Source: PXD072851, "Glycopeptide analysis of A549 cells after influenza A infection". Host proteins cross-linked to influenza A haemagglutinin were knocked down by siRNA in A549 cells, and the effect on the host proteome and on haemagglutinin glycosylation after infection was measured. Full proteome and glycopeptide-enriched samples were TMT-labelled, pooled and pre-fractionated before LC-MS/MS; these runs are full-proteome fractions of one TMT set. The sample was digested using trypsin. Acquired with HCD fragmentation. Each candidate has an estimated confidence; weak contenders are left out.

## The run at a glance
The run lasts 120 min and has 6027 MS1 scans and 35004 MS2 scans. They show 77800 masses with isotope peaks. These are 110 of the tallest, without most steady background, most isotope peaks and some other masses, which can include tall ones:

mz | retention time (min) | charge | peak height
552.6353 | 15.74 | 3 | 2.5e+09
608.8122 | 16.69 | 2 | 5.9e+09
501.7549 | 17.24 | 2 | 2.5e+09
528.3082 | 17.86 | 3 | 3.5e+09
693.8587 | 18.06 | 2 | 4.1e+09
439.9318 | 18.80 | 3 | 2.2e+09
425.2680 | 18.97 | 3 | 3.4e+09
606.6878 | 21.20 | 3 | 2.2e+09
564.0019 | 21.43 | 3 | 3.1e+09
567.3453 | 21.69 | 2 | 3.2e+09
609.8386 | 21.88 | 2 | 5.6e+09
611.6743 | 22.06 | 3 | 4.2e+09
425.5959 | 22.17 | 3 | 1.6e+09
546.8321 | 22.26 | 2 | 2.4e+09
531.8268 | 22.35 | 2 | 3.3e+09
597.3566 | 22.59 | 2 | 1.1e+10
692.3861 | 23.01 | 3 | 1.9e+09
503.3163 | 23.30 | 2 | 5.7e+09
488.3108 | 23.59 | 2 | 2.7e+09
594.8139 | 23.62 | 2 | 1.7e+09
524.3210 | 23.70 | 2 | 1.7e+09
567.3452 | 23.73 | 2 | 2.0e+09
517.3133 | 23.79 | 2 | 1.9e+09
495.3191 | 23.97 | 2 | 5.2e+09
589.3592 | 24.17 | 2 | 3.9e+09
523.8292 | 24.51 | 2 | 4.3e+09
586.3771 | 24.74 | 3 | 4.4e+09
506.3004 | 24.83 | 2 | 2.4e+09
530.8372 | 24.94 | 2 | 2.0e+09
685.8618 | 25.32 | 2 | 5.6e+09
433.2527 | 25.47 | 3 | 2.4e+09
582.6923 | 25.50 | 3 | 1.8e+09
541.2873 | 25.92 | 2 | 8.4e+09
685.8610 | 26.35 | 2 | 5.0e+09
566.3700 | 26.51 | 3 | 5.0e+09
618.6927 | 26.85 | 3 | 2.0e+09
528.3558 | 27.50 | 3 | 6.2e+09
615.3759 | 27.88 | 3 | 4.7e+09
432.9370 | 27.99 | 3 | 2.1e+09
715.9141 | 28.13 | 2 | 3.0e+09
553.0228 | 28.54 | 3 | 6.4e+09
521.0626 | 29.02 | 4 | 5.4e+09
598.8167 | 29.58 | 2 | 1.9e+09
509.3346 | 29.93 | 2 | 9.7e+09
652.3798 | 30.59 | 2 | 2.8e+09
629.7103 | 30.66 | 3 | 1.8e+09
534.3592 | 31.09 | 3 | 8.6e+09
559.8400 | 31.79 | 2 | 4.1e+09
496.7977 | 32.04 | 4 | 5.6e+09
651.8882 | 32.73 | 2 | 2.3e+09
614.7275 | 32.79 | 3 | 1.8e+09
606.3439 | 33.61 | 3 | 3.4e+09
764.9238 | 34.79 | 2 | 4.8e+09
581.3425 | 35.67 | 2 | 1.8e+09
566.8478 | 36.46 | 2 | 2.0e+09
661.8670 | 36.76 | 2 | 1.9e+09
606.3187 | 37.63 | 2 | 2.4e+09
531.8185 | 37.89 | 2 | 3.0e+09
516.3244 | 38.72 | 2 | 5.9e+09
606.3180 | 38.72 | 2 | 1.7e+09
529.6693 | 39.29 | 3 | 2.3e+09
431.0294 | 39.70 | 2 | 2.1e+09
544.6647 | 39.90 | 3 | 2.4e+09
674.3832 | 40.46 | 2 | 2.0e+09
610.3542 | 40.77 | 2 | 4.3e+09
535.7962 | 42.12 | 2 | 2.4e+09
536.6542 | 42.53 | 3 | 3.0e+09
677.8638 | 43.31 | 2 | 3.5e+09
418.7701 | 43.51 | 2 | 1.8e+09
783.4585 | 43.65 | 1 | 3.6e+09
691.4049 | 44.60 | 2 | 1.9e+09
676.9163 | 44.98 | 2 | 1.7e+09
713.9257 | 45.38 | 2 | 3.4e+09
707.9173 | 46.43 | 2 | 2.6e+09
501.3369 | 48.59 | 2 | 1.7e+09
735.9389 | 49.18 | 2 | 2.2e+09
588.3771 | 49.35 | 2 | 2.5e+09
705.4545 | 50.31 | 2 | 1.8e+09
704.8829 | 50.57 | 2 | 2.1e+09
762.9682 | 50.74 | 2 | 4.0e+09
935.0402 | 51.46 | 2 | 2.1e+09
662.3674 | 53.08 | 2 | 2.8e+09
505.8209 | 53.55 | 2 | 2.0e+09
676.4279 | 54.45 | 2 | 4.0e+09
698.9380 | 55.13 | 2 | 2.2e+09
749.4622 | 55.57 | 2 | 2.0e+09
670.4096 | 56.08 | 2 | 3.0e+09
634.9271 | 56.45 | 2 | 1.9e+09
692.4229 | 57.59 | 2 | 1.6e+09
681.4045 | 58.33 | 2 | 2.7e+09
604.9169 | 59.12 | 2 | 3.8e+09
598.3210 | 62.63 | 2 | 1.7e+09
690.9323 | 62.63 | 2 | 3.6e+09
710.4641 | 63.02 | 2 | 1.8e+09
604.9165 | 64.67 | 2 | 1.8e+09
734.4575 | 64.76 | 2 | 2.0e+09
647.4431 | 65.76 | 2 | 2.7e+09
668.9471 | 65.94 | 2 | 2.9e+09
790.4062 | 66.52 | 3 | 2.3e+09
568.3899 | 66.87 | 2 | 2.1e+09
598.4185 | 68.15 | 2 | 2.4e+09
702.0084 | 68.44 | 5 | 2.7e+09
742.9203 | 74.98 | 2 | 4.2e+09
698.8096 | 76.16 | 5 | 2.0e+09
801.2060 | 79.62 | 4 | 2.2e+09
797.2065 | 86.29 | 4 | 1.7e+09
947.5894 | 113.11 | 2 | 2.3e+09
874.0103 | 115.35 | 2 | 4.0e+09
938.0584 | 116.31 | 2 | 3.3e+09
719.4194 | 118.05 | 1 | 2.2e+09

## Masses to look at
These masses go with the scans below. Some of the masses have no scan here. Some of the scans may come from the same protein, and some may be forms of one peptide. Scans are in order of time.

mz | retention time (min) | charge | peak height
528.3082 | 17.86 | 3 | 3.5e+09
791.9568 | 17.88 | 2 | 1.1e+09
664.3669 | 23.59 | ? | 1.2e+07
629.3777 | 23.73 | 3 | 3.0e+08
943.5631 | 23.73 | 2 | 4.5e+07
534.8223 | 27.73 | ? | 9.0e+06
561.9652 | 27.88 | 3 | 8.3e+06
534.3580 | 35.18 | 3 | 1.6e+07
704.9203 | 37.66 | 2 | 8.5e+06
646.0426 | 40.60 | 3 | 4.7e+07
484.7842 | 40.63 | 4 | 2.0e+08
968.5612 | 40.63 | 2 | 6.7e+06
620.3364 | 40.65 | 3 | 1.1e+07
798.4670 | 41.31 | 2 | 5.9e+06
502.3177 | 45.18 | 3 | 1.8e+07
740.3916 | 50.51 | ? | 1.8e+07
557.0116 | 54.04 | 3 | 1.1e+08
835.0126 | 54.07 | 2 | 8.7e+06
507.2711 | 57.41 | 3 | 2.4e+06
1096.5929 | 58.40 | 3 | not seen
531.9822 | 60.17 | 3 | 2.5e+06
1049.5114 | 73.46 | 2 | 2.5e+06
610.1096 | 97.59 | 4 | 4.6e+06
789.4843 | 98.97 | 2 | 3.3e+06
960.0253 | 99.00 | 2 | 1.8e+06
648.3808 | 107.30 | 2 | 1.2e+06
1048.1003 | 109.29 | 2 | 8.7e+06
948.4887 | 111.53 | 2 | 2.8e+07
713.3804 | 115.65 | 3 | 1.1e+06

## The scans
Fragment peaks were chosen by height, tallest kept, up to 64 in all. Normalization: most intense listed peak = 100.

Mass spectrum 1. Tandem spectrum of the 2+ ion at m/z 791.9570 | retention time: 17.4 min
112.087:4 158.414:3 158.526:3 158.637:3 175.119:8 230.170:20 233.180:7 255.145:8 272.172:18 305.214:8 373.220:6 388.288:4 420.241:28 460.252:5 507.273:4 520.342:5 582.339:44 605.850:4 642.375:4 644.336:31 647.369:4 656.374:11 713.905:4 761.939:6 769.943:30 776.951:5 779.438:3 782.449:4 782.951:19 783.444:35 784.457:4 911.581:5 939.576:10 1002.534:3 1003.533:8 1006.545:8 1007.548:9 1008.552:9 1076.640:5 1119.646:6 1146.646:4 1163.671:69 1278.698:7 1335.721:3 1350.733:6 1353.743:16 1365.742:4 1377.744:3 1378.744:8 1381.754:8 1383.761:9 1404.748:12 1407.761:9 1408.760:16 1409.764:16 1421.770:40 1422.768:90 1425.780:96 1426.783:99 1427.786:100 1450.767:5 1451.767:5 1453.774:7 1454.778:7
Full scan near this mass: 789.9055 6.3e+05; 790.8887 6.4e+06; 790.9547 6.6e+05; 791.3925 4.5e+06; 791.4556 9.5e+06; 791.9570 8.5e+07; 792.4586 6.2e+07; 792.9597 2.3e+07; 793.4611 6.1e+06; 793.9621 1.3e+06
Top candidate: [+304.2071]-DSK[+304.2071]PSSTPR
Estimated confidence: 99%
From: Nucleophosmin (NPM1, P06748)
Fragment annotation:
- 112.087: immonium R-NH3
- 175.119: y1
- 255.145: y2-NH3
- 272.172: y2
- 305.214: cleaved tag
- 373.220: y3
- 420.241: b1
- 460.252: y4
- 507.273: b2
- 582.339: y8^2+
- 605.850: b6^2+
- 644.336: y6
- 647.369: b7-H2O^2+
- 656.374: b7^2+
- 782.951: p-H2O^2+
- 783.444: p-NH3^2+
- 911.581: a3
- 939.576: b3
- 1076.640: y7
- 1146.646: y8-NH3
- 1163.671: y8

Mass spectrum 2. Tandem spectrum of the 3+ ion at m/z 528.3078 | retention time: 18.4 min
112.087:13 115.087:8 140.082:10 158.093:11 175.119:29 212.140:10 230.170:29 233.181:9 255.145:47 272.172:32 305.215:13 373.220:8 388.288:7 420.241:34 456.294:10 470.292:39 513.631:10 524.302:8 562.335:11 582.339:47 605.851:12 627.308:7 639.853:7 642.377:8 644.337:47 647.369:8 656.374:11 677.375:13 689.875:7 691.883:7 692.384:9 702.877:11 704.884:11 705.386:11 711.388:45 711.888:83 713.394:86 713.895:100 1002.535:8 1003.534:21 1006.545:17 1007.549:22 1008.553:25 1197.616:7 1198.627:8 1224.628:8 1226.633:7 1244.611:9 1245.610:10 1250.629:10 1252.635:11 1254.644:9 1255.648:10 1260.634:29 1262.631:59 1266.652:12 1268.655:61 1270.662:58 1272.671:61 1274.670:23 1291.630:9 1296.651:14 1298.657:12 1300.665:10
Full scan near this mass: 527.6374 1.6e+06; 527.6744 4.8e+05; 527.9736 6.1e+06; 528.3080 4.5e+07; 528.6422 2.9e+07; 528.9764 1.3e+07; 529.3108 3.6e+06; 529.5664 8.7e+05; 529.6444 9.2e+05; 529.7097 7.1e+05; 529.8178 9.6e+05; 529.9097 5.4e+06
The same neutral mass as scan 1, at another charge. Shared peaks include that scan's b1, b6^2+, b7^2+, y1, y2, y3, y6 and y8^2+.
Top candidate: [+304.2071]-DSK[+304.2071]PSSTPR
Estimated confidence: 99%
From: Nucleophosmin (NPM1, P06748)
Fragment annotation:
- 112.087: immonium R-NH3
- 158.093: y1-NH3
- 175.119: y1
- 255.145: y2-NH3
- 272.172: y2
- 305.215: cleaved tag
- 373.220: y3
- 420.241: b1
- 470.292: b3^2+
- 562.335: b5^2+
- 582.339: y8^2+
- 605.851: b6^2+
- 627.308: y6-NH3
- 644.337: y6
- 647.369: b7-H2O^2+
- 656.374: b7^2+

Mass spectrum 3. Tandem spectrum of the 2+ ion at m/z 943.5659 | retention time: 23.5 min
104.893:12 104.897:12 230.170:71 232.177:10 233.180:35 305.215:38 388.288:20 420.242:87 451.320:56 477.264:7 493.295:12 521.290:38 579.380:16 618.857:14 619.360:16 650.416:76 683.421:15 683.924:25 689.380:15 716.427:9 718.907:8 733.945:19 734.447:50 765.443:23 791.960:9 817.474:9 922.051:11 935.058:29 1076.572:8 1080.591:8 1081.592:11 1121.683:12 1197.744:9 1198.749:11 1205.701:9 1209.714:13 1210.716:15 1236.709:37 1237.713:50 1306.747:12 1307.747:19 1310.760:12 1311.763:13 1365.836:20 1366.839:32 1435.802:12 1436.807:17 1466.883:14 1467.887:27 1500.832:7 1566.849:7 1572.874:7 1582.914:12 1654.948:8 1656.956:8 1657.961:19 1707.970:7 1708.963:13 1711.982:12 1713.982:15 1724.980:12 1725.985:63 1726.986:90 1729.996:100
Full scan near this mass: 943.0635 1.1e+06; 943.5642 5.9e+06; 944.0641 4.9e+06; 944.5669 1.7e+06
Top candidate: [+304.2071]-DTPAK[+304.2071]N[+0.9840]AQK[+304.2071]
Estimated confidence: 99%
From: Nucleophosmin (NPM1, P06748)
Fragment annotation:
- 305.215: cleaved tag
- 420.242: b1
- 451.320: y1
- 493.295: a2
- 521.290: b2
- 579.380: y2
- 618.857: b6^2+
- 619.360: b6^2+ 13C
- 650.416: y3
- 683.421: y7^2+
- 689.380: b4
- 716.427: PAK[+304.2071]N[+0.9840] internal
- 733.945: y8^2+
- 765.443: y4
- 935.058: p-NH3^2+
- 1121.683: b5
- 1197.744: y5
- 1198.749: y5 13C
- 1236.709: b6
- 1237.713: b6 13C
- 1307.747: b7
- 1365.836: y7
- 1366.839: y7 13C
- 1435.802: b8
- 1436.807: b8 13C
- 1466.883: y8

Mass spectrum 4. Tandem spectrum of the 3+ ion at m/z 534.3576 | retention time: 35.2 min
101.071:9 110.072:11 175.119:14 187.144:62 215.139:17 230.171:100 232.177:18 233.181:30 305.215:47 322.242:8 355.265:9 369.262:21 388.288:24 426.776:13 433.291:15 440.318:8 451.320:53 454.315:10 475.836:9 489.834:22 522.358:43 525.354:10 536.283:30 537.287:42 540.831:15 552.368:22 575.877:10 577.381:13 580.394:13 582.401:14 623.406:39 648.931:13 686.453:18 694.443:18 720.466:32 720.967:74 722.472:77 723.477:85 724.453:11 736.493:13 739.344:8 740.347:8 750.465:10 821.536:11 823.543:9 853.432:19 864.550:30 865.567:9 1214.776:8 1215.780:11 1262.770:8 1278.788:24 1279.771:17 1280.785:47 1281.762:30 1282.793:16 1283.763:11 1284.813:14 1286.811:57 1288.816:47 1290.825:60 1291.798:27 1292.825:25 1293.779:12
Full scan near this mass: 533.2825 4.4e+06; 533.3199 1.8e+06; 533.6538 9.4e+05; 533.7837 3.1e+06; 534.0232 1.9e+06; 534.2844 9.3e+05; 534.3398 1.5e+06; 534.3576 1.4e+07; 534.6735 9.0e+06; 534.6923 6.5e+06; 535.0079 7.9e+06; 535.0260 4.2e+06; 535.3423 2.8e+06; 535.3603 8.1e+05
Top candidate: [+304.2071]-K[+304.2071]GLATAK[+304.2071]
Estimated confidence: 99%
From: Histone lysine demethylase PHF8 (PHF8, Q9UPP1)
Fragment annotation:
- 305.215: cleaved tag
- 369.262: b1^2+
- 451.320: y1
- 454.315: b3^2+
- 489.834: b4^2+
- 522.358: y2
- 575.877: b6^2+
- 623.406: y3
- 694.443: y4
- 864.550: y6

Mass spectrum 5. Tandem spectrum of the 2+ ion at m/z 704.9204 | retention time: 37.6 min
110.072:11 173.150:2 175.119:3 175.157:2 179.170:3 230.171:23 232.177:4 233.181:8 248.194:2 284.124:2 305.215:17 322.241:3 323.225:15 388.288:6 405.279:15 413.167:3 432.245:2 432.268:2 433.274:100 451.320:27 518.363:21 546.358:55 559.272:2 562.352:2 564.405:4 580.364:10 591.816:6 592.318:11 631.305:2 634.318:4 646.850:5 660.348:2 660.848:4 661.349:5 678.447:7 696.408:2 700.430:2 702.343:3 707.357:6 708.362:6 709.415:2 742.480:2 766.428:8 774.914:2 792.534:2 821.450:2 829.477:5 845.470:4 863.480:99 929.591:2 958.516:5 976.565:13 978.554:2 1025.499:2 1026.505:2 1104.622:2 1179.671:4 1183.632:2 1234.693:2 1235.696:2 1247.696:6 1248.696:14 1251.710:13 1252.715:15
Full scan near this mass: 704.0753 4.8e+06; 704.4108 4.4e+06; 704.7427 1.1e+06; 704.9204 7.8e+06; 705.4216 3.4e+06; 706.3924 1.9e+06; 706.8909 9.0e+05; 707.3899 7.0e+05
Top candidate: [+304.2071]-QIPGEEK[+304.2071]
Estimated confidence: 99%
From: Bromodomain-containing protein 7 (BRD7, Q9NPI1)
Fragment annotation:
- 284.124: PGE internal
- 305.215: cleaved tag
- 405.279: a1
- 413.167: PGEE internal
- 432.245: y5^2+
- 433.274: b1
- 451.320: y1
- 518.363: a2
- 546.358: b2
- 562.352: y2-H2O
- 580.364: y2
- 696.408: p-NH3^2+
- 700.430: b4
- 766.428: y4
- 829.477: b5
- 845.470: y5-H2O
- 863.480: y5
- 958.516: b6
- 976.565: y6

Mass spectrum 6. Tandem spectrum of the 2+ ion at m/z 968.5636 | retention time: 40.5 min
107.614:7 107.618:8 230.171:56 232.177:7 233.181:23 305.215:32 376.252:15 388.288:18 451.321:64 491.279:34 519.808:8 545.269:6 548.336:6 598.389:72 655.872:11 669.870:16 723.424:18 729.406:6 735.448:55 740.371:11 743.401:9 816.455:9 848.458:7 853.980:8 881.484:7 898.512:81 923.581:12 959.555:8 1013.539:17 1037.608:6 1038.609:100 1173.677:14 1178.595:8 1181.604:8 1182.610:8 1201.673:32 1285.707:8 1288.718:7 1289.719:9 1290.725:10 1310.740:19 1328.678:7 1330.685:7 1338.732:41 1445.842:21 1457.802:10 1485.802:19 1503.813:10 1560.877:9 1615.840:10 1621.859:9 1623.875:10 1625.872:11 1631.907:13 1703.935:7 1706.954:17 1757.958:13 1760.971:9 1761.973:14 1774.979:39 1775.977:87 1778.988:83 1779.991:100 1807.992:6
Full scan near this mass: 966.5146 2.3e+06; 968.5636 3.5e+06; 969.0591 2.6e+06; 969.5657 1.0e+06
Top candidate: [+304.2071]-ADK[+304.2071]DYHFK[+304.2071]
Estimated confidence: 99%
From: Nucleophosmin (NPM1, P06748)
Fragment annotation:
- 305.215: cleaved tag
- 376.252: b1
- 451.321: y1
- 491.279: b2
- 519.808: b4^2+
- 548.336: DK[+304.2071] internal
- 598.389: y2
- 669.870: b6^2+
- 723.424: y6^2+
- 735.448: y3
- 743.401: b7^2+
- 848.458: K[+304.2071]DYH internal
- 881.484: y4-NH3
- 898.512: y4
- 923.581: b3
- 959.555: p-H2O^2+
- 1013.539: y5
- 1038.609: b4
- 1173.677: a5
- 1201.673: b5
- 1310.740: a6
- 1338.732: b6
- 1445.842: y6
- 1457.802: a7
- 1485.802: b7
- 1560.877: y7

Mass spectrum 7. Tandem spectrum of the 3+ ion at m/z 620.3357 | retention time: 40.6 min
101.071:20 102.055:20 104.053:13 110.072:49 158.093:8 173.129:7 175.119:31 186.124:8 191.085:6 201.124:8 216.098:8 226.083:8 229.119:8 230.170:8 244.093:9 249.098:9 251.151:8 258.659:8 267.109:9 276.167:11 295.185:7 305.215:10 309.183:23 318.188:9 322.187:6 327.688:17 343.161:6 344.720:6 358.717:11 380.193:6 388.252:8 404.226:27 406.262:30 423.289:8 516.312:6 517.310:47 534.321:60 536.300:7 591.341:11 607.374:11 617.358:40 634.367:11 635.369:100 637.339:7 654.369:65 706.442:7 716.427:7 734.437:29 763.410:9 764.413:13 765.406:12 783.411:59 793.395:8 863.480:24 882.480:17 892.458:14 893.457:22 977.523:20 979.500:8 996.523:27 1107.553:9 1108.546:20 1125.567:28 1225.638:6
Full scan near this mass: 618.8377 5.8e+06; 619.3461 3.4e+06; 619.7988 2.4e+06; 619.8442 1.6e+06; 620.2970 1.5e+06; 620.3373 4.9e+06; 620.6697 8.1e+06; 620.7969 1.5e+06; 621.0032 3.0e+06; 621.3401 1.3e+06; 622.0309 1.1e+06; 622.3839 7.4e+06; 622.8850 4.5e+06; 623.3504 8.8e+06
Top candidate: [+304.2071]-TQTVENVEHLQTR
Estimated confidence: 99%
From: TELO2-interacting protein 1 homolog (TTI1, O43156)
Fragment annotation:
- 101.071: immonium Q
- 102.055: immonium E
- 110.072: immonium H
- 158.093: y1-NH3
- 173.129: TV-CO internal
- 175.119: y1
- 201.124: TV internal
- 216.098: EN-CO internal
- 226.083: EN-H2O internal
- 229.119: VE internal
- 244.093: EN internal
- 249.098: EH-H2O internal
- 251.151: HL internal
- 267.109: EH internal
- 276.167: y2
- 305.215: cleaved tag
- 327.688: y5^2+
- 343.161: VEN internal
- 380.193: EHL internal
- 404.226: y3
- 406.262: b1
- 516.312: b2-H2O
- 517.310: y4
- 534.321: b2
- 607.374: a3
- 617.358: b3-H2O
- 635.369: b3
- 637.339: y5-NH3
- 654.369: y5
- 706.442: a4
- 716.427: b4-H2O
- 734.437: b4
- 765.406: y6-H2O
- 783.411: y6
- 863.480: b5
- 882.480: y7
- 977.523: b6
- 979.500: y8-NH3
- 996.523: y8
- 1107.553: y9-H2O
- 1108.546: y9-NH3
- 1125.567: y9

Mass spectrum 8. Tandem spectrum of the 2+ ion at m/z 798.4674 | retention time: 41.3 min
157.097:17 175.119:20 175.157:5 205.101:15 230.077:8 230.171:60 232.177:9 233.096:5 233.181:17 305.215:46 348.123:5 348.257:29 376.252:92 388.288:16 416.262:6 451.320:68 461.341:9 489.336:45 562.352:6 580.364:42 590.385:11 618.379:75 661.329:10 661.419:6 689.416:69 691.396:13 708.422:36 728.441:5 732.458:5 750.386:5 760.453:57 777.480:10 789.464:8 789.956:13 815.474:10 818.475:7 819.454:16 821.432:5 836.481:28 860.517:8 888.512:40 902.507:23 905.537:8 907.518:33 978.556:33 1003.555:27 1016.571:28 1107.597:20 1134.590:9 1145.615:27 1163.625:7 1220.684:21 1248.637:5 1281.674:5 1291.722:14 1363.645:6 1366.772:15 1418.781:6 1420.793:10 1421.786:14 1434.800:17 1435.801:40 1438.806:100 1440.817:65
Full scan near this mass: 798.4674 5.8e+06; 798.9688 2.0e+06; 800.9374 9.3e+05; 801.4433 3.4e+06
Top candidate: [+304.2071]-ALEAAQQEK[+304.2071]
Estimated confidence: 99%
From: TBC1 domain family member 2A (TBC1D2, Q9BYX2)
Fragment annotation:
- 305.215: cleaved tag
- 348.257: a1
- 376.252: b1
- 451.320: y1
- 461.341: a2
- 489.336: b2
- 562.352: y2-H2O
- 580.364: y2
- 590.385: a3
- 618.379: b3
- 661.419: a4
- 689.416: b4
- 691.396: y3-NH3
- 708.422: y3
- 732.458: a5
- 760.453: b5
- 789.464: p-H2O^2+
- 789.956: p-NH3^2+
- 818.475: y4-H2O
- 819.454: y4-NH3
- 836.481: y4
- 860.517: a6
- 888.512: b6
- 907.518: y5
- 978.556: y6
- 1016.571: b7
- 1107.597: y7
- 1145.615: b8
- 1220.684: y8

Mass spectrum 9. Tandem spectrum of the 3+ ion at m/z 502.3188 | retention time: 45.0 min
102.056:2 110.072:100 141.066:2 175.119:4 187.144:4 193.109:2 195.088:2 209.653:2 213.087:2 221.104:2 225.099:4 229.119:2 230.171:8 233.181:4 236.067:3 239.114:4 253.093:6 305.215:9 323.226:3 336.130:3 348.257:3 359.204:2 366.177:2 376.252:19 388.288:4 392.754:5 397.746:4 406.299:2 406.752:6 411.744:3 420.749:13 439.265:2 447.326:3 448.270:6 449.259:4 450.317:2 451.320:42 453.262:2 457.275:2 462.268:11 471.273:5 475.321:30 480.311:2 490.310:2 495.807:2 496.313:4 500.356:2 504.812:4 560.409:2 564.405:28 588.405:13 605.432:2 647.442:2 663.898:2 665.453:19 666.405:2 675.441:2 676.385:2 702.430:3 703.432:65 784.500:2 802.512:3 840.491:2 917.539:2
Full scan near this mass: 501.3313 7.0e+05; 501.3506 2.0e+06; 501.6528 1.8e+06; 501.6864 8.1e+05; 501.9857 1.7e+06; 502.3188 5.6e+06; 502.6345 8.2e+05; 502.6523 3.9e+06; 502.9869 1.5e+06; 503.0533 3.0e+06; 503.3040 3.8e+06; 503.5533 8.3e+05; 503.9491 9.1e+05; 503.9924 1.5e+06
Top candidate: [+304.2071]-AVIDHTIK[+304.2071]
Estimated confidence: 99%
From: Peroxisomal bifunctional enzyme (EHHADH, Q08426)
Fragment annotation:
- 110.072: immonium H
- 221.104: HT-H2O internal
- 225.099: DH-CO internal
- 229.119: ID internal
- 239.114: HT internal
- 253.093: DH internal
- 305.215: cleaved tag
- 348.257: a1
- 366.177: IDH internal
- 376.252: b1
- 392.754: y4-H2O^2+
- 411.744: b5-H2O^2+
- 420.749: b5^2+
- 447.326: a2
- 451.320: y1
- 462.268: b6-H2O^2+
- 471.273: b6^2+
- 475.321: b2
- 496.313: p-H2O^3+
- 560.409: a3
- 564.405: y2
- 588.405: b3
- 647.442: y3-H2O
- 665.453: y3
- 675.441: a4
- 703.432: b4
- 784.500: y4-H2O
- 802.512: y4
- 840.491: b5
- 917.539: y5

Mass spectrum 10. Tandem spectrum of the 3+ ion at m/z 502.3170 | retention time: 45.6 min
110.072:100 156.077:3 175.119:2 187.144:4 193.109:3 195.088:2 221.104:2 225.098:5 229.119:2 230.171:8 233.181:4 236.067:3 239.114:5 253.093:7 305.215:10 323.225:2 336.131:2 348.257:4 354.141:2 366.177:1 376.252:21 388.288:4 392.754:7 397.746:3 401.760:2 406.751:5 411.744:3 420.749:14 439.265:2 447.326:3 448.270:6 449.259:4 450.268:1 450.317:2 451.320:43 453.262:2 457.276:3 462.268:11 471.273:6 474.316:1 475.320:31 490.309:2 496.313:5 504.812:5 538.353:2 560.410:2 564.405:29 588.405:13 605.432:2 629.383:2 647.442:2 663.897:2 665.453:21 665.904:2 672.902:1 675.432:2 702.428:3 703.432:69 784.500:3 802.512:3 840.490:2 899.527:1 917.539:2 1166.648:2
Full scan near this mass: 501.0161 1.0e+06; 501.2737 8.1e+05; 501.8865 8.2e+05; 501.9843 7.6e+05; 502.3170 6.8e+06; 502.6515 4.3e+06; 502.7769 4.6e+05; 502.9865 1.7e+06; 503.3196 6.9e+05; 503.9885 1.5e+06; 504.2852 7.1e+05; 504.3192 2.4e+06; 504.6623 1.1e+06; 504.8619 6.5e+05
The same precursor as scan 9. The peaks in common include scan 9's b5, b5^2+, b6^2+, y1, y2, y3, y4 and y5.
Top candidate: [+304.2071]-AVIDHTIK[+304.2071]
Estimated confidence: 99%
From: Peroxisomal bifunctional enzyme (EHHADH, Q08426)
Fragment annotation:
- 110.072: immonium H
- 221.104: HT-H2O internal
- 225.098: DH-CO internal
- 229.119: ID internal
- 239.114: HT internal
- 253.093: DH internal
- 305.215: cleaved tag
- 336.131: DHT-H2O internal
- 348.257: a1
- 354.141: DHT internal
- 366.177: IDH internal
- 376.252: b1
- 392.754: y4-H2O^2+
- 401.760: y4^2+
- 411.744: b5-H2O^2+
- 420.749: b5^2+
- 447.326: a2
- 450.268: y5-H2O^2+
- 451.320: y1
- 462.268: b6-H2O^2+
- 471.273: b6^2+
- 475.320: b2
- 496.313: p-H2O^3+
- 560.410: a3
- 564.405: y2
- 588.405: b3
- 647.442: y3-H2O
- 665.453: y3
- 675.432: a4
- 703.432: b4
- 784.500: y4-H2O
- 802.512: y4
- 840.490: b5
- 899.527: y5-H2O
- 917.539: y5

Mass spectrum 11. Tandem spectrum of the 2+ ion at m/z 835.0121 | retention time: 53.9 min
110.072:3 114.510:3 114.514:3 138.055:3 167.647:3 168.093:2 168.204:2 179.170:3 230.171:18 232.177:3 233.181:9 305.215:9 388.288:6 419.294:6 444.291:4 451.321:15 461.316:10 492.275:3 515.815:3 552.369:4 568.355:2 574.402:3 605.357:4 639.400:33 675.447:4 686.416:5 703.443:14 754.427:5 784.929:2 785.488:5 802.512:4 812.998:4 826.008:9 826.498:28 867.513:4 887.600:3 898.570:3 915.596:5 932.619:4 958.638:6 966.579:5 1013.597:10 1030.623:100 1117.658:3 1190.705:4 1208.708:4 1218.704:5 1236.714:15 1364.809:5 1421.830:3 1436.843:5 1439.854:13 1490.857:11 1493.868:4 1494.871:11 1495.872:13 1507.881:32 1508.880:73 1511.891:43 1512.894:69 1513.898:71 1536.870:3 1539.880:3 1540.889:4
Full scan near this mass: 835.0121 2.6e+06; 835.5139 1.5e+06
Top candidate: [+304.2071]-RLEVLDSTK[+304.2071]
Estimated confidence: 99%
From: Cytochrome b-c1 complex subunit Rieske, mitochondrial (UQCRFS1, P47985) (or a close relative)
Fragment annotation:
- 305.215: cleaved tag
- 451.321: y1
- 461.316: b1
- 515.815: b6^2+
- 552.369: y2
- 574.402: b2
- 639.400: y3
- 675.447: a3
- 686.416: b3-NH3
- 703.443: b3
- 754.427: y4
- 785.488: b4-NH3
- 802.512: b4
- 826.008: p-H2O^2+
- 826.498: p-NH3^2+
- 867.513: y5
- 887.600: a5
- 898.570: b5-NH3
- 915.596: b5
- 966.579: y6
- 1013.597: b6-NH3
- 1030.623: b6
- 1117.658: b7
- 1190.705: y8-H2O
- 1208.708: y8
- 1218.704: b8

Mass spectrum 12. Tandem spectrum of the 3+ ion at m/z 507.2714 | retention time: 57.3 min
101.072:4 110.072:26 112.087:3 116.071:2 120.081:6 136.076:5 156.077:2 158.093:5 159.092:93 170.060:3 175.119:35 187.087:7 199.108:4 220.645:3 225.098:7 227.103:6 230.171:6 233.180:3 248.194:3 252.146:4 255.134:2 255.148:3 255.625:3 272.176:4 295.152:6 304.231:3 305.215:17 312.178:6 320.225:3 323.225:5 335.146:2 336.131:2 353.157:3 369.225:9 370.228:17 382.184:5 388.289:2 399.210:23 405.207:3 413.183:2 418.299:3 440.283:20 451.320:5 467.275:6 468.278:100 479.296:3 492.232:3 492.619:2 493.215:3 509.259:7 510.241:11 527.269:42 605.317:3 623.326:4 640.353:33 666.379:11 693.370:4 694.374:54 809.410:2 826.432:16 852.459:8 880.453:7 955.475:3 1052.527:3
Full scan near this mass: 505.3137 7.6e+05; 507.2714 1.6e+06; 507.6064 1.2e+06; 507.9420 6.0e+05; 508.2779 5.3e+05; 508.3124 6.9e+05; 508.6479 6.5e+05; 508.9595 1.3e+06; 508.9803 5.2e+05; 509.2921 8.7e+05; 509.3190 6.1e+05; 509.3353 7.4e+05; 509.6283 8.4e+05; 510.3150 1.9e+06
Top candidate: [+304.2071]-YPEWLQSHR
Estimated confidence: 99%
From: Peroxisomal biogenesis factor 19 (PEX19, P40855)
Fragment annotation:
- 101.072: immonium Q
- 110.072: immonium H
- 112.087: immonium R-NH3
- 136.076: immonium Y
- 158.093: y1-NH3
- 159.092: immonium W
- 175.119: y1
- 199.108: PE-CO internal
- 225.098: SH internal
- 227.103: PE internal
- 255.134: y4-H2O^2+
- 255.625: y4-NH3^2+
- 295.152: y2-NH3
- 305.215: cleaved tag
- 312.178: y2
- 335.146: QSH-H2O internal
- 353.157: QSH internal
- 382.184: y3-NH3
- 399.210: y3
- 405.207: y6-NH3^2+
- 413.183: PEW internal
- 440.283: a1
- 468.278: b1
- 509.259: y4-H2O
- 510.241: y4-NH3
- 527.269: y4
- 623.326: y5-NH3
- 640.353: y5
- 666.379: a3
- 694.374: b3
- 809.410: y6-NH3
- 826.432: y6
- 852.459: a4
- 880.453: b4
- 955.475: y7
- 1052.527: y8

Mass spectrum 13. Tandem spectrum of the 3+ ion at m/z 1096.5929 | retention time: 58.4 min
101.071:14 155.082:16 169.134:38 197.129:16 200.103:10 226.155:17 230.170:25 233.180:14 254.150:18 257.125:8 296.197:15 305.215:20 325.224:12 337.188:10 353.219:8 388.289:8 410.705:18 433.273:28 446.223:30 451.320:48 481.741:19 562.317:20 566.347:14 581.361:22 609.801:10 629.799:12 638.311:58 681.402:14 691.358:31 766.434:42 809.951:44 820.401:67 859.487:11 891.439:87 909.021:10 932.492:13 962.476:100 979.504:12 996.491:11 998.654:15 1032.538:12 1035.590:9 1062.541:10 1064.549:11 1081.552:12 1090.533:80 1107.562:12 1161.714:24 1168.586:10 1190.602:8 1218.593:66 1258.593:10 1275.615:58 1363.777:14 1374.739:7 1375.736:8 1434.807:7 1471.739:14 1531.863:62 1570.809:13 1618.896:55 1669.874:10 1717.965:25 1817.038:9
Top candidate: [+304.2071]-QEEEAAQQGPVVVSPASDYK[+304.2071]DK[+304.2071]
Estimated confidence: 99%
From: Sperm-associated antigen 7 (SPAG7, O75391)
Fragment annotation:
- 101.071: immonium Q
- 155.082: GP internal
- 169.134: PV-CO internal
- 197.129: PV internal
- 200.103: AQ internal
- 254.150: GPV internal
- 257.125: QQ internal
- 296.197: PVV internal
- 305.215: cleaved tag
- 353.219: GPVV internal
- 433.273: b1
- 451.320: y1
- 562.317: b2
- 566.347: y2
- 581.361: y4^2+
- 691.358: b3
- 766.434: y8^2+
- 809.951: y9^2+
- 820.401: b4
- 859.487: y10^2+
- 891.439: b5
- 909.021: y11^2+
- 962.476: b6
- 998.654: y3
- 1035.590: y14^2+
- 1062.541: a7
- 1090.533: b7
- 1161.714: y4
- 1190.602: a8
- 1218.593: b8
- 1258.593: b9-NH3
- 1275.615: b9
- 1363.777: y6
- 1434.807: y7
- 1471.739: b11
- 1531.863: y8
- 1570.809: b12
- 1618.896: y9
- 1669.874: b13
- 1717.965: y10
- 1817.038: y11

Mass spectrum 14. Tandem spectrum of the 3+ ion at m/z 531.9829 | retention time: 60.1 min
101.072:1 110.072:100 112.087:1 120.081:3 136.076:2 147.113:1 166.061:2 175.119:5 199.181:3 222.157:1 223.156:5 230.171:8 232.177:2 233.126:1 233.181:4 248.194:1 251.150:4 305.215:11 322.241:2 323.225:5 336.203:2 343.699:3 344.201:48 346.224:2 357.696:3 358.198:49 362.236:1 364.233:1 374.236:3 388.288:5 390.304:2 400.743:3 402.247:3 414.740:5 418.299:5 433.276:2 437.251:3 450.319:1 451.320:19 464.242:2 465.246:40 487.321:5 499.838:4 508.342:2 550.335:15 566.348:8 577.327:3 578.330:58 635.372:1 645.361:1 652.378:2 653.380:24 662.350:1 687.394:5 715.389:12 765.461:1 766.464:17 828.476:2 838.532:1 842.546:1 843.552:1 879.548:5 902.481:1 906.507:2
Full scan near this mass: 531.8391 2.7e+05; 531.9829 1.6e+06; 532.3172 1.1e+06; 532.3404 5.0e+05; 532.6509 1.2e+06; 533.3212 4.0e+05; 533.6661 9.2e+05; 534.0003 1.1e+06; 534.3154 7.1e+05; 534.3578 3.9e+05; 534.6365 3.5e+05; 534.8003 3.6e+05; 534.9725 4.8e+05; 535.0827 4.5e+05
Top candidate: [+304.2071]-C[+57.0215]IHLLSDK[+304.2071]
Estimated confidence: 99%
From: TELO2-interacting protein 1 homolog (TTI1, O43156)
Fragment annotation:
- 110.072: immonium H
- 223.156: IH-CO internal
- 251.150: IH internal
- 305.215: cleaved tag
- 358.198: b3^2+
- 364.233: IHL internal
- 414.740: b4^2+
- 437.251: a1
- 451.320: y1
- 465.246: b1
- 550.335: a2
- 566.348: y2
- 578.330: b2
- 635.372: y3-H2O
- 653.380: y3
- 687.394: a3
- 715.389: b3
- 766.464: y4
- 828.476: b4
- 879.548: y5

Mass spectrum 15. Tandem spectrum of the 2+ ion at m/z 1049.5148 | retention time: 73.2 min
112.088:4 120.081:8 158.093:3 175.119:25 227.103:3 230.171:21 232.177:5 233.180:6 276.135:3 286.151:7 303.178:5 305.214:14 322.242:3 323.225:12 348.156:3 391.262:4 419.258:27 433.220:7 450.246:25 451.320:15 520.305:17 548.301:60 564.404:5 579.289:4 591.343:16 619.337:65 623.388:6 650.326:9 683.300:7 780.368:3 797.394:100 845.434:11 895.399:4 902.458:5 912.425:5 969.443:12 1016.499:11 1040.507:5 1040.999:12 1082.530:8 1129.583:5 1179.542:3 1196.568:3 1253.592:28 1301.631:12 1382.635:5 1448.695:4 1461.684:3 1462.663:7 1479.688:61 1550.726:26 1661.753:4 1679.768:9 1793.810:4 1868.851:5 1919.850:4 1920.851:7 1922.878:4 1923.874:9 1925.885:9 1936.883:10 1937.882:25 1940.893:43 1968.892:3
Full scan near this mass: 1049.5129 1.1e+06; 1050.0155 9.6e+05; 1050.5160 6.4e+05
Top candidate: [+304.2071]-NEAPEGNLGDFAEFQR
Estimated confidence: 99%
From: General transcription factor 3C polypeptide 4 (GTF3C4, Q9UKN8)
Fragment annotation:
- 112.088: immonium R-NH3
- 120.081: immonium F
- 158.093: y1-NH3
- 175.119: y1
- 227.103: PE internal
- 276.135: FQ internal
- 286.151: y2-NH3
- 303.178: y2
- 305.214: cleaved tag
- 348.156: FAE internal
- 391.262: a1
- 419.258: b1
- 433.220: y3-NH3
- 450.246: y3
- 520.305: a2
- 548.301: b2
- 579.289: y4
- 591.343: a3
- 619.337: b3
- 650.326: y5
- 780.368: y6-NH3
- 797.394: y6
- 845.434: b5
- 895.399: y7-NH3
- 902.458: b6
- 912.425: y7
- 969.443: y8
- 1016.499: b7
- 1040.507: p-H2O^2+
- 1040.999: p-NH3^2+
- 1082.530: y9
- 1129.583: b8
- 1179.542: y10-NH3
- 1196.568: y10
- 1253.592: y11
- 1301.631: b10
- 1382.635: y12
- 1448.695: b11
- 1461.684: y13-H2O
- 1462.663: y13-NH3
- 1479.688: y13
- 1550.726: y14
- 1661.753: y15-H2O
- 1679.768: y15

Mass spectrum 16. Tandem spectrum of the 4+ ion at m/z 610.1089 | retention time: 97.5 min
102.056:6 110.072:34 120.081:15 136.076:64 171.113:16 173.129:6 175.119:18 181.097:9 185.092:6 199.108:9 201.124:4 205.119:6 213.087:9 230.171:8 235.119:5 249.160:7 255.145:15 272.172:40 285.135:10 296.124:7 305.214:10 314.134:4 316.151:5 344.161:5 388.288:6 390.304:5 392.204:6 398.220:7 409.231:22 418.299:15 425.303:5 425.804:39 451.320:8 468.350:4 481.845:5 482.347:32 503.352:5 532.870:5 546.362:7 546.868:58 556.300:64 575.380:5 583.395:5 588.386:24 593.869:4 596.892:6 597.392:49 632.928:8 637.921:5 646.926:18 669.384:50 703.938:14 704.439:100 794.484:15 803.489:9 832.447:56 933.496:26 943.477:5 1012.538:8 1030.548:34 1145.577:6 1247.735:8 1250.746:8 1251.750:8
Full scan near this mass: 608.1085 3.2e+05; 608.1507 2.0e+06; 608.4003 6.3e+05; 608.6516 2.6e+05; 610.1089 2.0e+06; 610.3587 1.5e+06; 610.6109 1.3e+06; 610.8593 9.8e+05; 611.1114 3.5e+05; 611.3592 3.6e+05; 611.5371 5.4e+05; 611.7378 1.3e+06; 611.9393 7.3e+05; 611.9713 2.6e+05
Top candidate: [+304.2071]-IK[+304.2071]LETVDPTYIFHPR
Estimated confidence: 99%
From: Ubiquitin conjugation factor E4 B (UBE4B, O95155)
Fragment annotation:
- 102.056: immonium E
- 110.072: immonium H
- 120.081: immonium F
- 136.076: immonium Y
- 171.113: PT-CO internal
- 173.129: TV-CO internal
- 175.119: y1
- 181.097: PT-H2O internal
- 185.092: DP-CO internal
- 199.108: PT internal
- 201.124: TV internal
- 205.119: y3^2+
- 213.087: DP internal
- 235.119: HP internal
- 255.145: y2-NH3
- 272.172: y2
- 285.135: FH internal
- 296.124: DPT-H2O internal
- 305.214: cleaved tag
- 314.134: DPT internal
- 316.151: TVD internal
- 390.304: a1
- 392.204: y3-NH3
- 398.220: IFH internal
- 409.231: y3
- 418.299: b1
- 425.804: b2^2+
- 482.347: b3^2+
- 546.868: b4^2+
- 556.300: y4
- 588.386: b5-H2O^2+
- 597.392: b5^2+
- 637.921: b6-H2O^2+
- 646.926: b6^2+
- 669.384: y5
- 704.439: b7^2+
- 794.484: b9-H2O^2+
- 803.489: b9^2+
- 832.447: y6
- 933.496: y7
- 1012.538: y8-H2O
- 1030.548: y8
- 1145.577: y9

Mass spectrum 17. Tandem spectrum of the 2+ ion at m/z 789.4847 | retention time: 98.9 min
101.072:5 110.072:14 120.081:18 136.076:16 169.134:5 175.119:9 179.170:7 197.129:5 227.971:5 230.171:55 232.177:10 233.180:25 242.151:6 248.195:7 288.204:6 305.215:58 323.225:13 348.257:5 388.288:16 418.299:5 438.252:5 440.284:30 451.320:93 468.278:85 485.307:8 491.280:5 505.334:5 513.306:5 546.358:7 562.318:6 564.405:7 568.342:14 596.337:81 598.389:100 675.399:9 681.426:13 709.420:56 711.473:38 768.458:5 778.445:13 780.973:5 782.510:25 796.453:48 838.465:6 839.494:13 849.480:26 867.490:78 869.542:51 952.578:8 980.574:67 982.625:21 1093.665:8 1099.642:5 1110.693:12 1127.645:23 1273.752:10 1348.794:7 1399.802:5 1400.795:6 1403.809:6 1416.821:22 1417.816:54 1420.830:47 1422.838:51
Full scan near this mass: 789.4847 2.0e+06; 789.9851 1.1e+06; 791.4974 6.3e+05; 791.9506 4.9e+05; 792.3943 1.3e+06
Top candidate: [+304.2071]-YQLSAIFK[+304.2071]
Estimated confidence: 99%
From: Transformation/transcription domain-associated protein (TRRAP, Q9Y4A5)
Fragment annotation:
- 101.072: immonium Q
- 120.081: immonium F
- 136.076: immonium Y
- 242.151: QL internal
- 305.215: cleaved tag
- 440.284: a1
- 451.320: y1
- 468.278: b1
- 568.342: a2
- 596.337: b2
- 598.389: y2
- 681.426: a3
- 709.420: b3
- 711.473: y3
- 768.458: a4
- 778.445: b4-H2O
- 780.973: p-NH3^2+
- 782.510: y4
- 796.453: b4
- 839.494: a5
- 849.480: b5-H2O
- 867.490: b5
- 869.542: y5
- 952.578: a6
- 980.574: b6
- 982.625: y6
- 1093.665: y7-NH3
- 1099.642: a7
- 1110.693: y7
- 1127.645: b7

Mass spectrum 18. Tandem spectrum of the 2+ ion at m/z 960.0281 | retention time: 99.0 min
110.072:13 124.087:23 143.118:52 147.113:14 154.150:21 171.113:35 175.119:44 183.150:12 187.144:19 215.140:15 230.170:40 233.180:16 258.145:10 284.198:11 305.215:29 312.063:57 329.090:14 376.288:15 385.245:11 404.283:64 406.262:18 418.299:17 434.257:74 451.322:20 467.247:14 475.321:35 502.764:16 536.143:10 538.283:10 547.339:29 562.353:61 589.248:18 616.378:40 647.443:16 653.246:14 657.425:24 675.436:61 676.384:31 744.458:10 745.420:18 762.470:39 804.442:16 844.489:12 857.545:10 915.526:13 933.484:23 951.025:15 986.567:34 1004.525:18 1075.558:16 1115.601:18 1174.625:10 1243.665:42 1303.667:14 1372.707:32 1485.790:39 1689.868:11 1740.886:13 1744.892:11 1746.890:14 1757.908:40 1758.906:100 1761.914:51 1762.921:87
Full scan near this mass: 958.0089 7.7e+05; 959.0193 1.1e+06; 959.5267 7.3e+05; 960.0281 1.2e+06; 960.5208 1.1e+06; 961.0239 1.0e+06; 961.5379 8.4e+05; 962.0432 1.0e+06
Top candidate: [+304.2071]-EIEQEAAVELSQLR
Estimated confidence: 99%
From: Cytochrome b-c1 complex subunit Rieske, mitochondrial (UQCRFS1, P47985)
Fragment annotation:
- 175.119: y1
- 305.215: cleaved tag
- 406.262: a1
- 434.257: b1
- 547.339: b2
- 616.378: y5
- 676.384: b3
- 745.420: y6
- 804.442: b4
- 844.489: y7
- 915.526: y8
- 933.484: b5
- 951.025: p-H2O^2+
- 986.567: y9
- 1004.525: b6
- 1075.558: b7
- 1115.601: y10
- 1174.625: b8
- 1243.665: y11
- 1303.667: b9
- 1372.707: y12
- 1485.790: y13

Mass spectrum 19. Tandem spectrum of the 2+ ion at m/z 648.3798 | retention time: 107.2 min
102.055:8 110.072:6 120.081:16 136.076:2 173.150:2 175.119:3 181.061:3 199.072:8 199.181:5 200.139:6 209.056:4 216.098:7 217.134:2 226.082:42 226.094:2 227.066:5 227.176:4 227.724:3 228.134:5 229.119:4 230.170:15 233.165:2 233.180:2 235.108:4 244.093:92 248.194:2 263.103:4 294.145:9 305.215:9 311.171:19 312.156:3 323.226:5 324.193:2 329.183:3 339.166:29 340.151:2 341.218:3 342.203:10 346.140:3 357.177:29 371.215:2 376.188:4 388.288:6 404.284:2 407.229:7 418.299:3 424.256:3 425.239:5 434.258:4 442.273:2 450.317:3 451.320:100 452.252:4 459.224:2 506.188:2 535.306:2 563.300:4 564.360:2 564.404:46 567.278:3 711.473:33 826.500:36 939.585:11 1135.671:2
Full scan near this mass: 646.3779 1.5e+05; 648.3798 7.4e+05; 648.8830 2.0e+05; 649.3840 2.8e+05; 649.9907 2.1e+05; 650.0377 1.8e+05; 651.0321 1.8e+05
Top candidate: ENLLDFIK[+304.2071]
Estimated confidence: 99%
From: Protein disulfide-isomerase (P4HB, P07237)
Fragment annotation:
- 102.055: a1
- 120.081: immonium F
- 199.181: LL-CO internal
- 200.139: NL-CO internal
- 216.098: a2
- 226.082: b2-H2O
- 227.066: b2-NH3
- 227.176: LL internal
- 228.134: NL internal
- 229.119: LD internal
- 235.108: DF-CO internal
- 244.093: b2
- 263.103: DF internal
- 305.215: cleaved tag
- 329.183: a3
- 339.166: b3-H2O
- 340.151: b3-NH3
- 341.218: NLL internal
- 342.203: LLD internal
- 357.177: b3
- 376.188: LDF internal
- 451.320: y1
- 452.252: b4-H2O
- 564.404: y2
- 567.278: b5-H2O
- 711.473: y3
- 826.500: y4
- 939.585: y5

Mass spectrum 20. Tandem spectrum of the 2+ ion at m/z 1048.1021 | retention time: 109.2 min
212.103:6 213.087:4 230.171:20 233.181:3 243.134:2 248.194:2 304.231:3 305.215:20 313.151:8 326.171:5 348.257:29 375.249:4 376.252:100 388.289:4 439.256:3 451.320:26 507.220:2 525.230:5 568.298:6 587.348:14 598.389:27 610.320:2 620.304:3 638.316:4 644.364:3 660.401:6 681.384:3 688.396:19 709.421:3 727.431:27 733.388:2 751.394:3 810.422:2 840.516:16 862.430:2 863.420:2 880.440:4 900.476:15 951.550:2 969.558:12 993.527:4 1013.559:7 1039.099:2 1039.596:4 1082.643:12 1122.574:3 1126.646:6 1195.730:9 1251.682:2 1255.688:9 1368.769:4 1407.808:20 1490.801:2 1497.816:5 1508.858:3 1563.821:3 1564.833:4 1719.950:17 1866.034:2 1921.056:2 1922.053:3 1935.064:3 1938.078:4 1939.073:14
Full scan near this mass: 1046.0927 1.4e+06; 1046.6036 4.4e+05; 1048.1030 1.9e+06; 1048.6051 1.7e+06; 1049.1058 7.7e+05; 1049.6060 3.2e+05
Top candidate: [+304.2071]-APNTPDILEIEFK[+304.2071]
Estimated confidence: 99%
From: Argininosuccinate synthase (ASS1, P00966)
Fragment annotation:
- 212.103: PN internal
- 213.087: PD internal
- 243.134: LE internal
- 305.215: cleaved tag
- 313.151: PNT internal
- 326.171: PDI internal
- 348.257: a1
- 376.252: b1
- 439.256: PDIL internal
- 451.320: y1
- 525.230: PNTPD internal
- 568.298: PDILE internal
- 587.348: b3
- 598.389: y2
- 638.316: PNTPDI internal
- 660.401: a4
- 681.384: PDILEI internal
- 688.396: b4
- 709.421: y3-H2O
- 727.431: y3
- 840.516: y4
- 900.476: b6
- 951.550: y5-H2O
- 969.558: y5
- 1013.559: b7
- 1039.099: p-H2O^2+
- 1039.596: p-NH3^2+
- 1082.643: y6
- 1126.646: b8
- 1195.730: y7
- 1255.688: b9
- 1368.769: b10
- 1407.808: y9
- 1497.816: b11
- 1508.858: y10
- 1719.950: y12

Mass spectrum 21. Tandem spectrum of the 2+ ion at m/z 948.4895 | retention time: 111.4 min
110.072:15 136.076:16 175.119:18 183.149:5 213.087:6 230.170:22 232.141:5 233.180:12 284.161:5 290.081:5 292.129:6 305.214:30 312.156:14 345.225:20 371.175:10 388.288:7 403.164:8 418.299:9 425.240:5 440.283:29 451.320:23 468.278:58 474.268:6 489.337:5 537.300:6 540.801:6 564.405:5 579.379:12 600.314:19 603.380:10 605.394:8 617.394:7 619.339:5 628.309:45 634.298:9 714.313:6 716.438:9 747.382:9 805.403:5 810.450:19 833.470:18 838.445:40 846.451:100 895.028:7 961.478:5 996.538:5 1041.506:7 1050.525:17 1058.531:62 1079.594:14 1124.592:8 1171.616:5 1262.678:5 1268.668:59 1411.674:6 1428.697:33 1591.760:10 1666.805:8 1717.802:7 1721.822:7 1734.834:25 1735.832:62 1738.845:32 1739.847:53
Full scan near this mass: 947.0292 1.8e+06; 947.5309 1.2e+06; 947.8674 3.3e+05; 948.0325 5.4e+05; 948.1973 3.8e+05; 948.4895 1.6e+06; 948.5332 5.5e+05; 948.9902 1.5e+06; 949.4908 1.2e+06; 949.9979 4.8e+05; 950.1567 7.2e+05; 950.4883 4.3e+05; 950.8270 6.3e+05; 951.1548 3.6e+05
Top candidate: [+304.2071]-YC[+57.0215]PIPDVLC[+57.0215]ELGR
Estimated confidence: 99%
From: Peroxisomal bifunctional enzyme (EHHADH, Q08426)
Fragment annotation:
- 136.076: immonium Y
- 175.119: y1
- 213.087: PD internal
- 232.141: y2
- 290.081: C[+57.0215]E internal
- 305.214: cleaved tag
- 312.156: PDV internal
- 345.225: y3
- 371.175: C[+57.0215]PI internal
- 403.164: LC[+57.0215]E internal
- 425.240: IPDV internal
- 440.283: a1
- 468.278: b1
- 474.268: y4
- 600.314: a2
- 628.309: b2
- 634.298: y5
- 714.313: PDVLC[+57.0215]E internal
- 747.382: y6
- 810.450: a4
- 838.445: b4
- 846.451: y7
- 961.478: y8
- 1041.506: y9-NH3
- 1050.525: b6
- 1058.531: y9
- 1171.616: y10
- 1262.678: b8
- 1268.668: y11
- 1411.674: y12-NH3
- 1428.697: y12
Likely interfering peptide: [+304.2071]-LAQSEYQLLADIIPEHHQK[+304.2071] (3+, m/z 947.86): y1 451.320, b2 489.337, y2 579.379, b3 617.394, y3 716.438, b5 833.470, b6 996.538, y6 1079.594, b7 1124.592

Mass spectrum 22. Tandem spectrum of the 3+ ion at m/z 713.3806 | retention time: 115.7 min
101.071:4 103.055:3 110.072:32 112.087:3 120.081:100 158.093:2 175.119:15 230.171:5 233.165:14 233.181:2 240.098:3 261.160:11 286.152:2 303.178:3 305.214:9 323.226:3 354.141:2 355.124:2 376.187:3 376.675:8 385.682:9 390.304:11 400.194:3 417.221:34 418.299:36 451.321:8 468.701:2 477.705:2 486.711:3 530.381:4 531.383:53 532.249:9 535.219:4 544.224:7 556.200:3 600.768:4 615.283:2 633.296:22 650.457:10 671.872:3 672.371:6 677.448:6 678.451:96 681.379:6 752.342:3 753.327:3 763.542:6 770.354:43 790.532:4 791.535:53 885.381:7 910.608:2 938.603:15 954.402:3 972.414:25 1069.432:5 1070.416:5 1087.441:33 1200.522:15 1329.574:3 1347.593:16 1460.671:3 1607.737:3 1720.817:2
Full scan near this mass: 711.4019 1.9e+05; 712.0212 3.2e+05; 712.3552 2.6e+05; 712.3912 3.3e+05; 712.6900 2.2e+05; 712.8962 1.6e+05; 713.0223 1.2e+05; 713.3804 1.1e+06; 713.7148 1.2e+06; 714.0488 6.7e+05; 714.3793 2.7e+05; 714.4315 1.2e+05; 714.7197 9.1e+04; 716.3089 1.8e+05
Top candidate: [+304.2071]-ILFIFIDSDHTDNQR
Estimated confidence: 99%
From: Protein disulfide-isomerase (P4HB, P07237)
Fragment annotation:
- 101.071: immonium Q
- 110.072: immonium H
- 112.087: immonium R-NH3
- 120.081: immonium F
- 158.093: y1-NH3
- 175.119: y1
- 233.165: LF-CO internal
- 261.160: LF internal
- 286.152: y2-NH3
- 303.178: y2
- 305.214: cleaved tag
- 354.141: DHT internal
- 376.187: FID internal
- 376.675: y6-H2O^2+
- 385.682: y6^2+
- 390.304: a1
- 400.194: y3-NH3
- 417.221: y3
- 418.299: b1
- 477.705: y8-H2O^2+
- 486.711: y8^2+
- 531.383: b2
- 532.249: y4
- 535.219: y9-H2O^2+
- 544.224: y9^2+
- 600.768: y10^2+
- 615.283: y5-H2O
- 633.296: y5
- 650.457: a3
- 678.451: b3
- 752.342: y6-H2O
- 753.327: y6-NH3
- 763.542: a4
- 770.354: y6
- 791.535: b4
- 885.381: y7
- 910.608: a5
- 938.603: b5
- 954.402: y8-H2O
- 972.414: y8
- 1069.432: y9-H2O
- 1070.416: y9-NH3
- 1087.441: y9
- 1200.522: y10
- 1329.574: y11-H2O
- 1347.593: y11
- 1460.671: y12
- 1607.737: y13
- 1720.817: y14

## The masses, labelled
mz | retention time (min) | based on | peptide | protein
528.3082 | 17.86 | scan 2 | [+304.2071]-DSK[+304.2071]PSSTPR | NPM1
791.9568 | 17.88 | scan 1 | [+304.2071]-DSK[+304.2071]PSSTPR | NPM1
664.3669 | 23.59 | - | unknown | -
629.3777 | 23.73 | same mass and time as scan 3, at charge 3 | [+304.2071]-DTPAK[+304.2071]N[+0.9840]AQK[+304.2071] | NPM1
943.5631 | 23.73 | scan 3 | [+304.2071]-DTPAK[+304.2071]N[+0.9840]AQK[+304.2071] | NPM1
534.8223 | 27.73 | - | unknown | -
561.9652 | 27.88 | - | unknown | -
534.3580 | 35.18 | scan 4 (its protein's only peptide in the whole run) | [+304.2071]-K[+304.2071]GLATAK[+304.2071] | PHF8 (rests on one peptide)
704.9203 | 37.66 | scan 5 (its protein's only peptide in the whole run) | [+304.2071]-QIPGEEK[+304.2071] | BRD7 (rests on one peptide)
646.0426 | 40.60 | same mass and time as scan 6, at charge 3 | [+304.2071]-ADK[+304.2071]DYHFK[+304.2071] | NPM1
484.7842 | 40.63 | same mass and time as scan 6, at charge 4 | [+304.2071]-ADK[+304.2071]DYHFK[+304.2071] | NPM1
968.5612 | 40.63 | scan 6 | [+304.2071]-ADK[+304.2071]DYHFK[+304.2071] | NPM1
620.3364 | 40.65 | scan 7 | [+304.2071]-TQTVENVEHLQTR | TTI1
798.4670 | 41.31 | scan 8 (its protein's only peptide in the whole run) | [+304.2071]-ALEAAQQEK[+304.2071] | TBC1D2 (rests on one peptide)
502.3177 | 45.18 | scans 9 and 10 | [+304.2071]-AVIDHTIK[+304.2071] | EHHADH
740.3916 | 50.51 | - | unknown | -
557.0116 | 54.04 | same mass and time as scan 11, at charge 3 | [+304.2071]-RLEVLDSTK[+304.2071] | UQCRFS1 (or a close relative)
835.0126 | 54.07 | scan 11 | [+304.2071]-RLEVLDSTK[+304.2071] | UQCRFS1 (or a close relative)
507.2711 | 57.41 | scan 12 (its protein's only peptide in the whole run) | [+304.2071]-YPEWLQSHR | PEX19 (rests on one peptide)
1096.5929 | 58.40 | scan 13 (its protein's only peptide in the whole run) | [+304.2071]-QEEEAAQQGPVVVSPASDYK[+304.2071]DK[+304.2071] | SPAG7 (rests on one peptide)
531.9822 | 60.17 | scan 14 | [+304.2071]-C[+57.0215]IHLLSDK[+304.2071] | TTI1
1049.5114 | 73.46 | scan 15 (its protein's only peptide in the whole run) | [+304.2071]-NEAPEGNLGDFAEFQR | GTF3C4 (rests on one peptide)
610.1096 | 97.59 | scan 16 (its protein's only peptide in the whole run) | [+304.2071]-IK[+304.2071]LETVDPTYIFHPR | UBE4B (rests on one peptide)
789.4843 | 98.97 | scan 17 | [+304.2071]-YQLSAIFK[+304.2071] | TRRAP
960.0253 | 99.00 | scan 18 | [+304.2071]-EIEQEAAVELSQLR | UQCRFS1
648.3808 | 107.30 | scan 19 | ENLLDFIK[+304.2071] | P4HB
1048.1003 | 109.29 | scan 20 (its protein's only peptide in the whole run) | [+304.2071]-APNTPDILEIEFK[+304.2071] | ASS1 (rests on one peptide)
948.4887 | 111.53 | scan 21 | [+304.2071]-YC[+57.0215]PIPDVLC[+57.0215]ELGR | EHHADH
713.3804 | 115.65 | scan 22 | [+304.2071]-ILFIFIDSDHTDNQR | P4HB

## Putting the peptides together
- Scans 1, 2, 3 and 6: 3 peptides of Nucleophosmin (NPM1, P06748). These scans cover residues 25-32, 198-206 and 213-221 of its 294 residues.
- Scans 7 and 14: 2 peptides of TELO2-interacting protein 1 homolog (TTI1, O43156). These scans cover residues 24-36 and 870-877 of its 1089 residues.
- Scans 9, 10 and 21: 2 peptides of Peroxisomal bifunctional enzyme (EHHADH, Q08426). These scans cover residues 39-46 and 558-570 of its 723 residues.
- Scans 11 and 18: 2 peptides of Cytochrome b-c1 complex subunit Rieske, mitochondrial (UQCRFS1, P47985). These scans cover residues 93-101 and 183-196 of its 274 residues. 1 of the peptides could also come from a close relative.
- Scans 19 and 22: 2 peptides of Protein disulfide-isomerase (P4HB, P07237). These scans cover residues 223-230 and 286-300 of its 508 residues.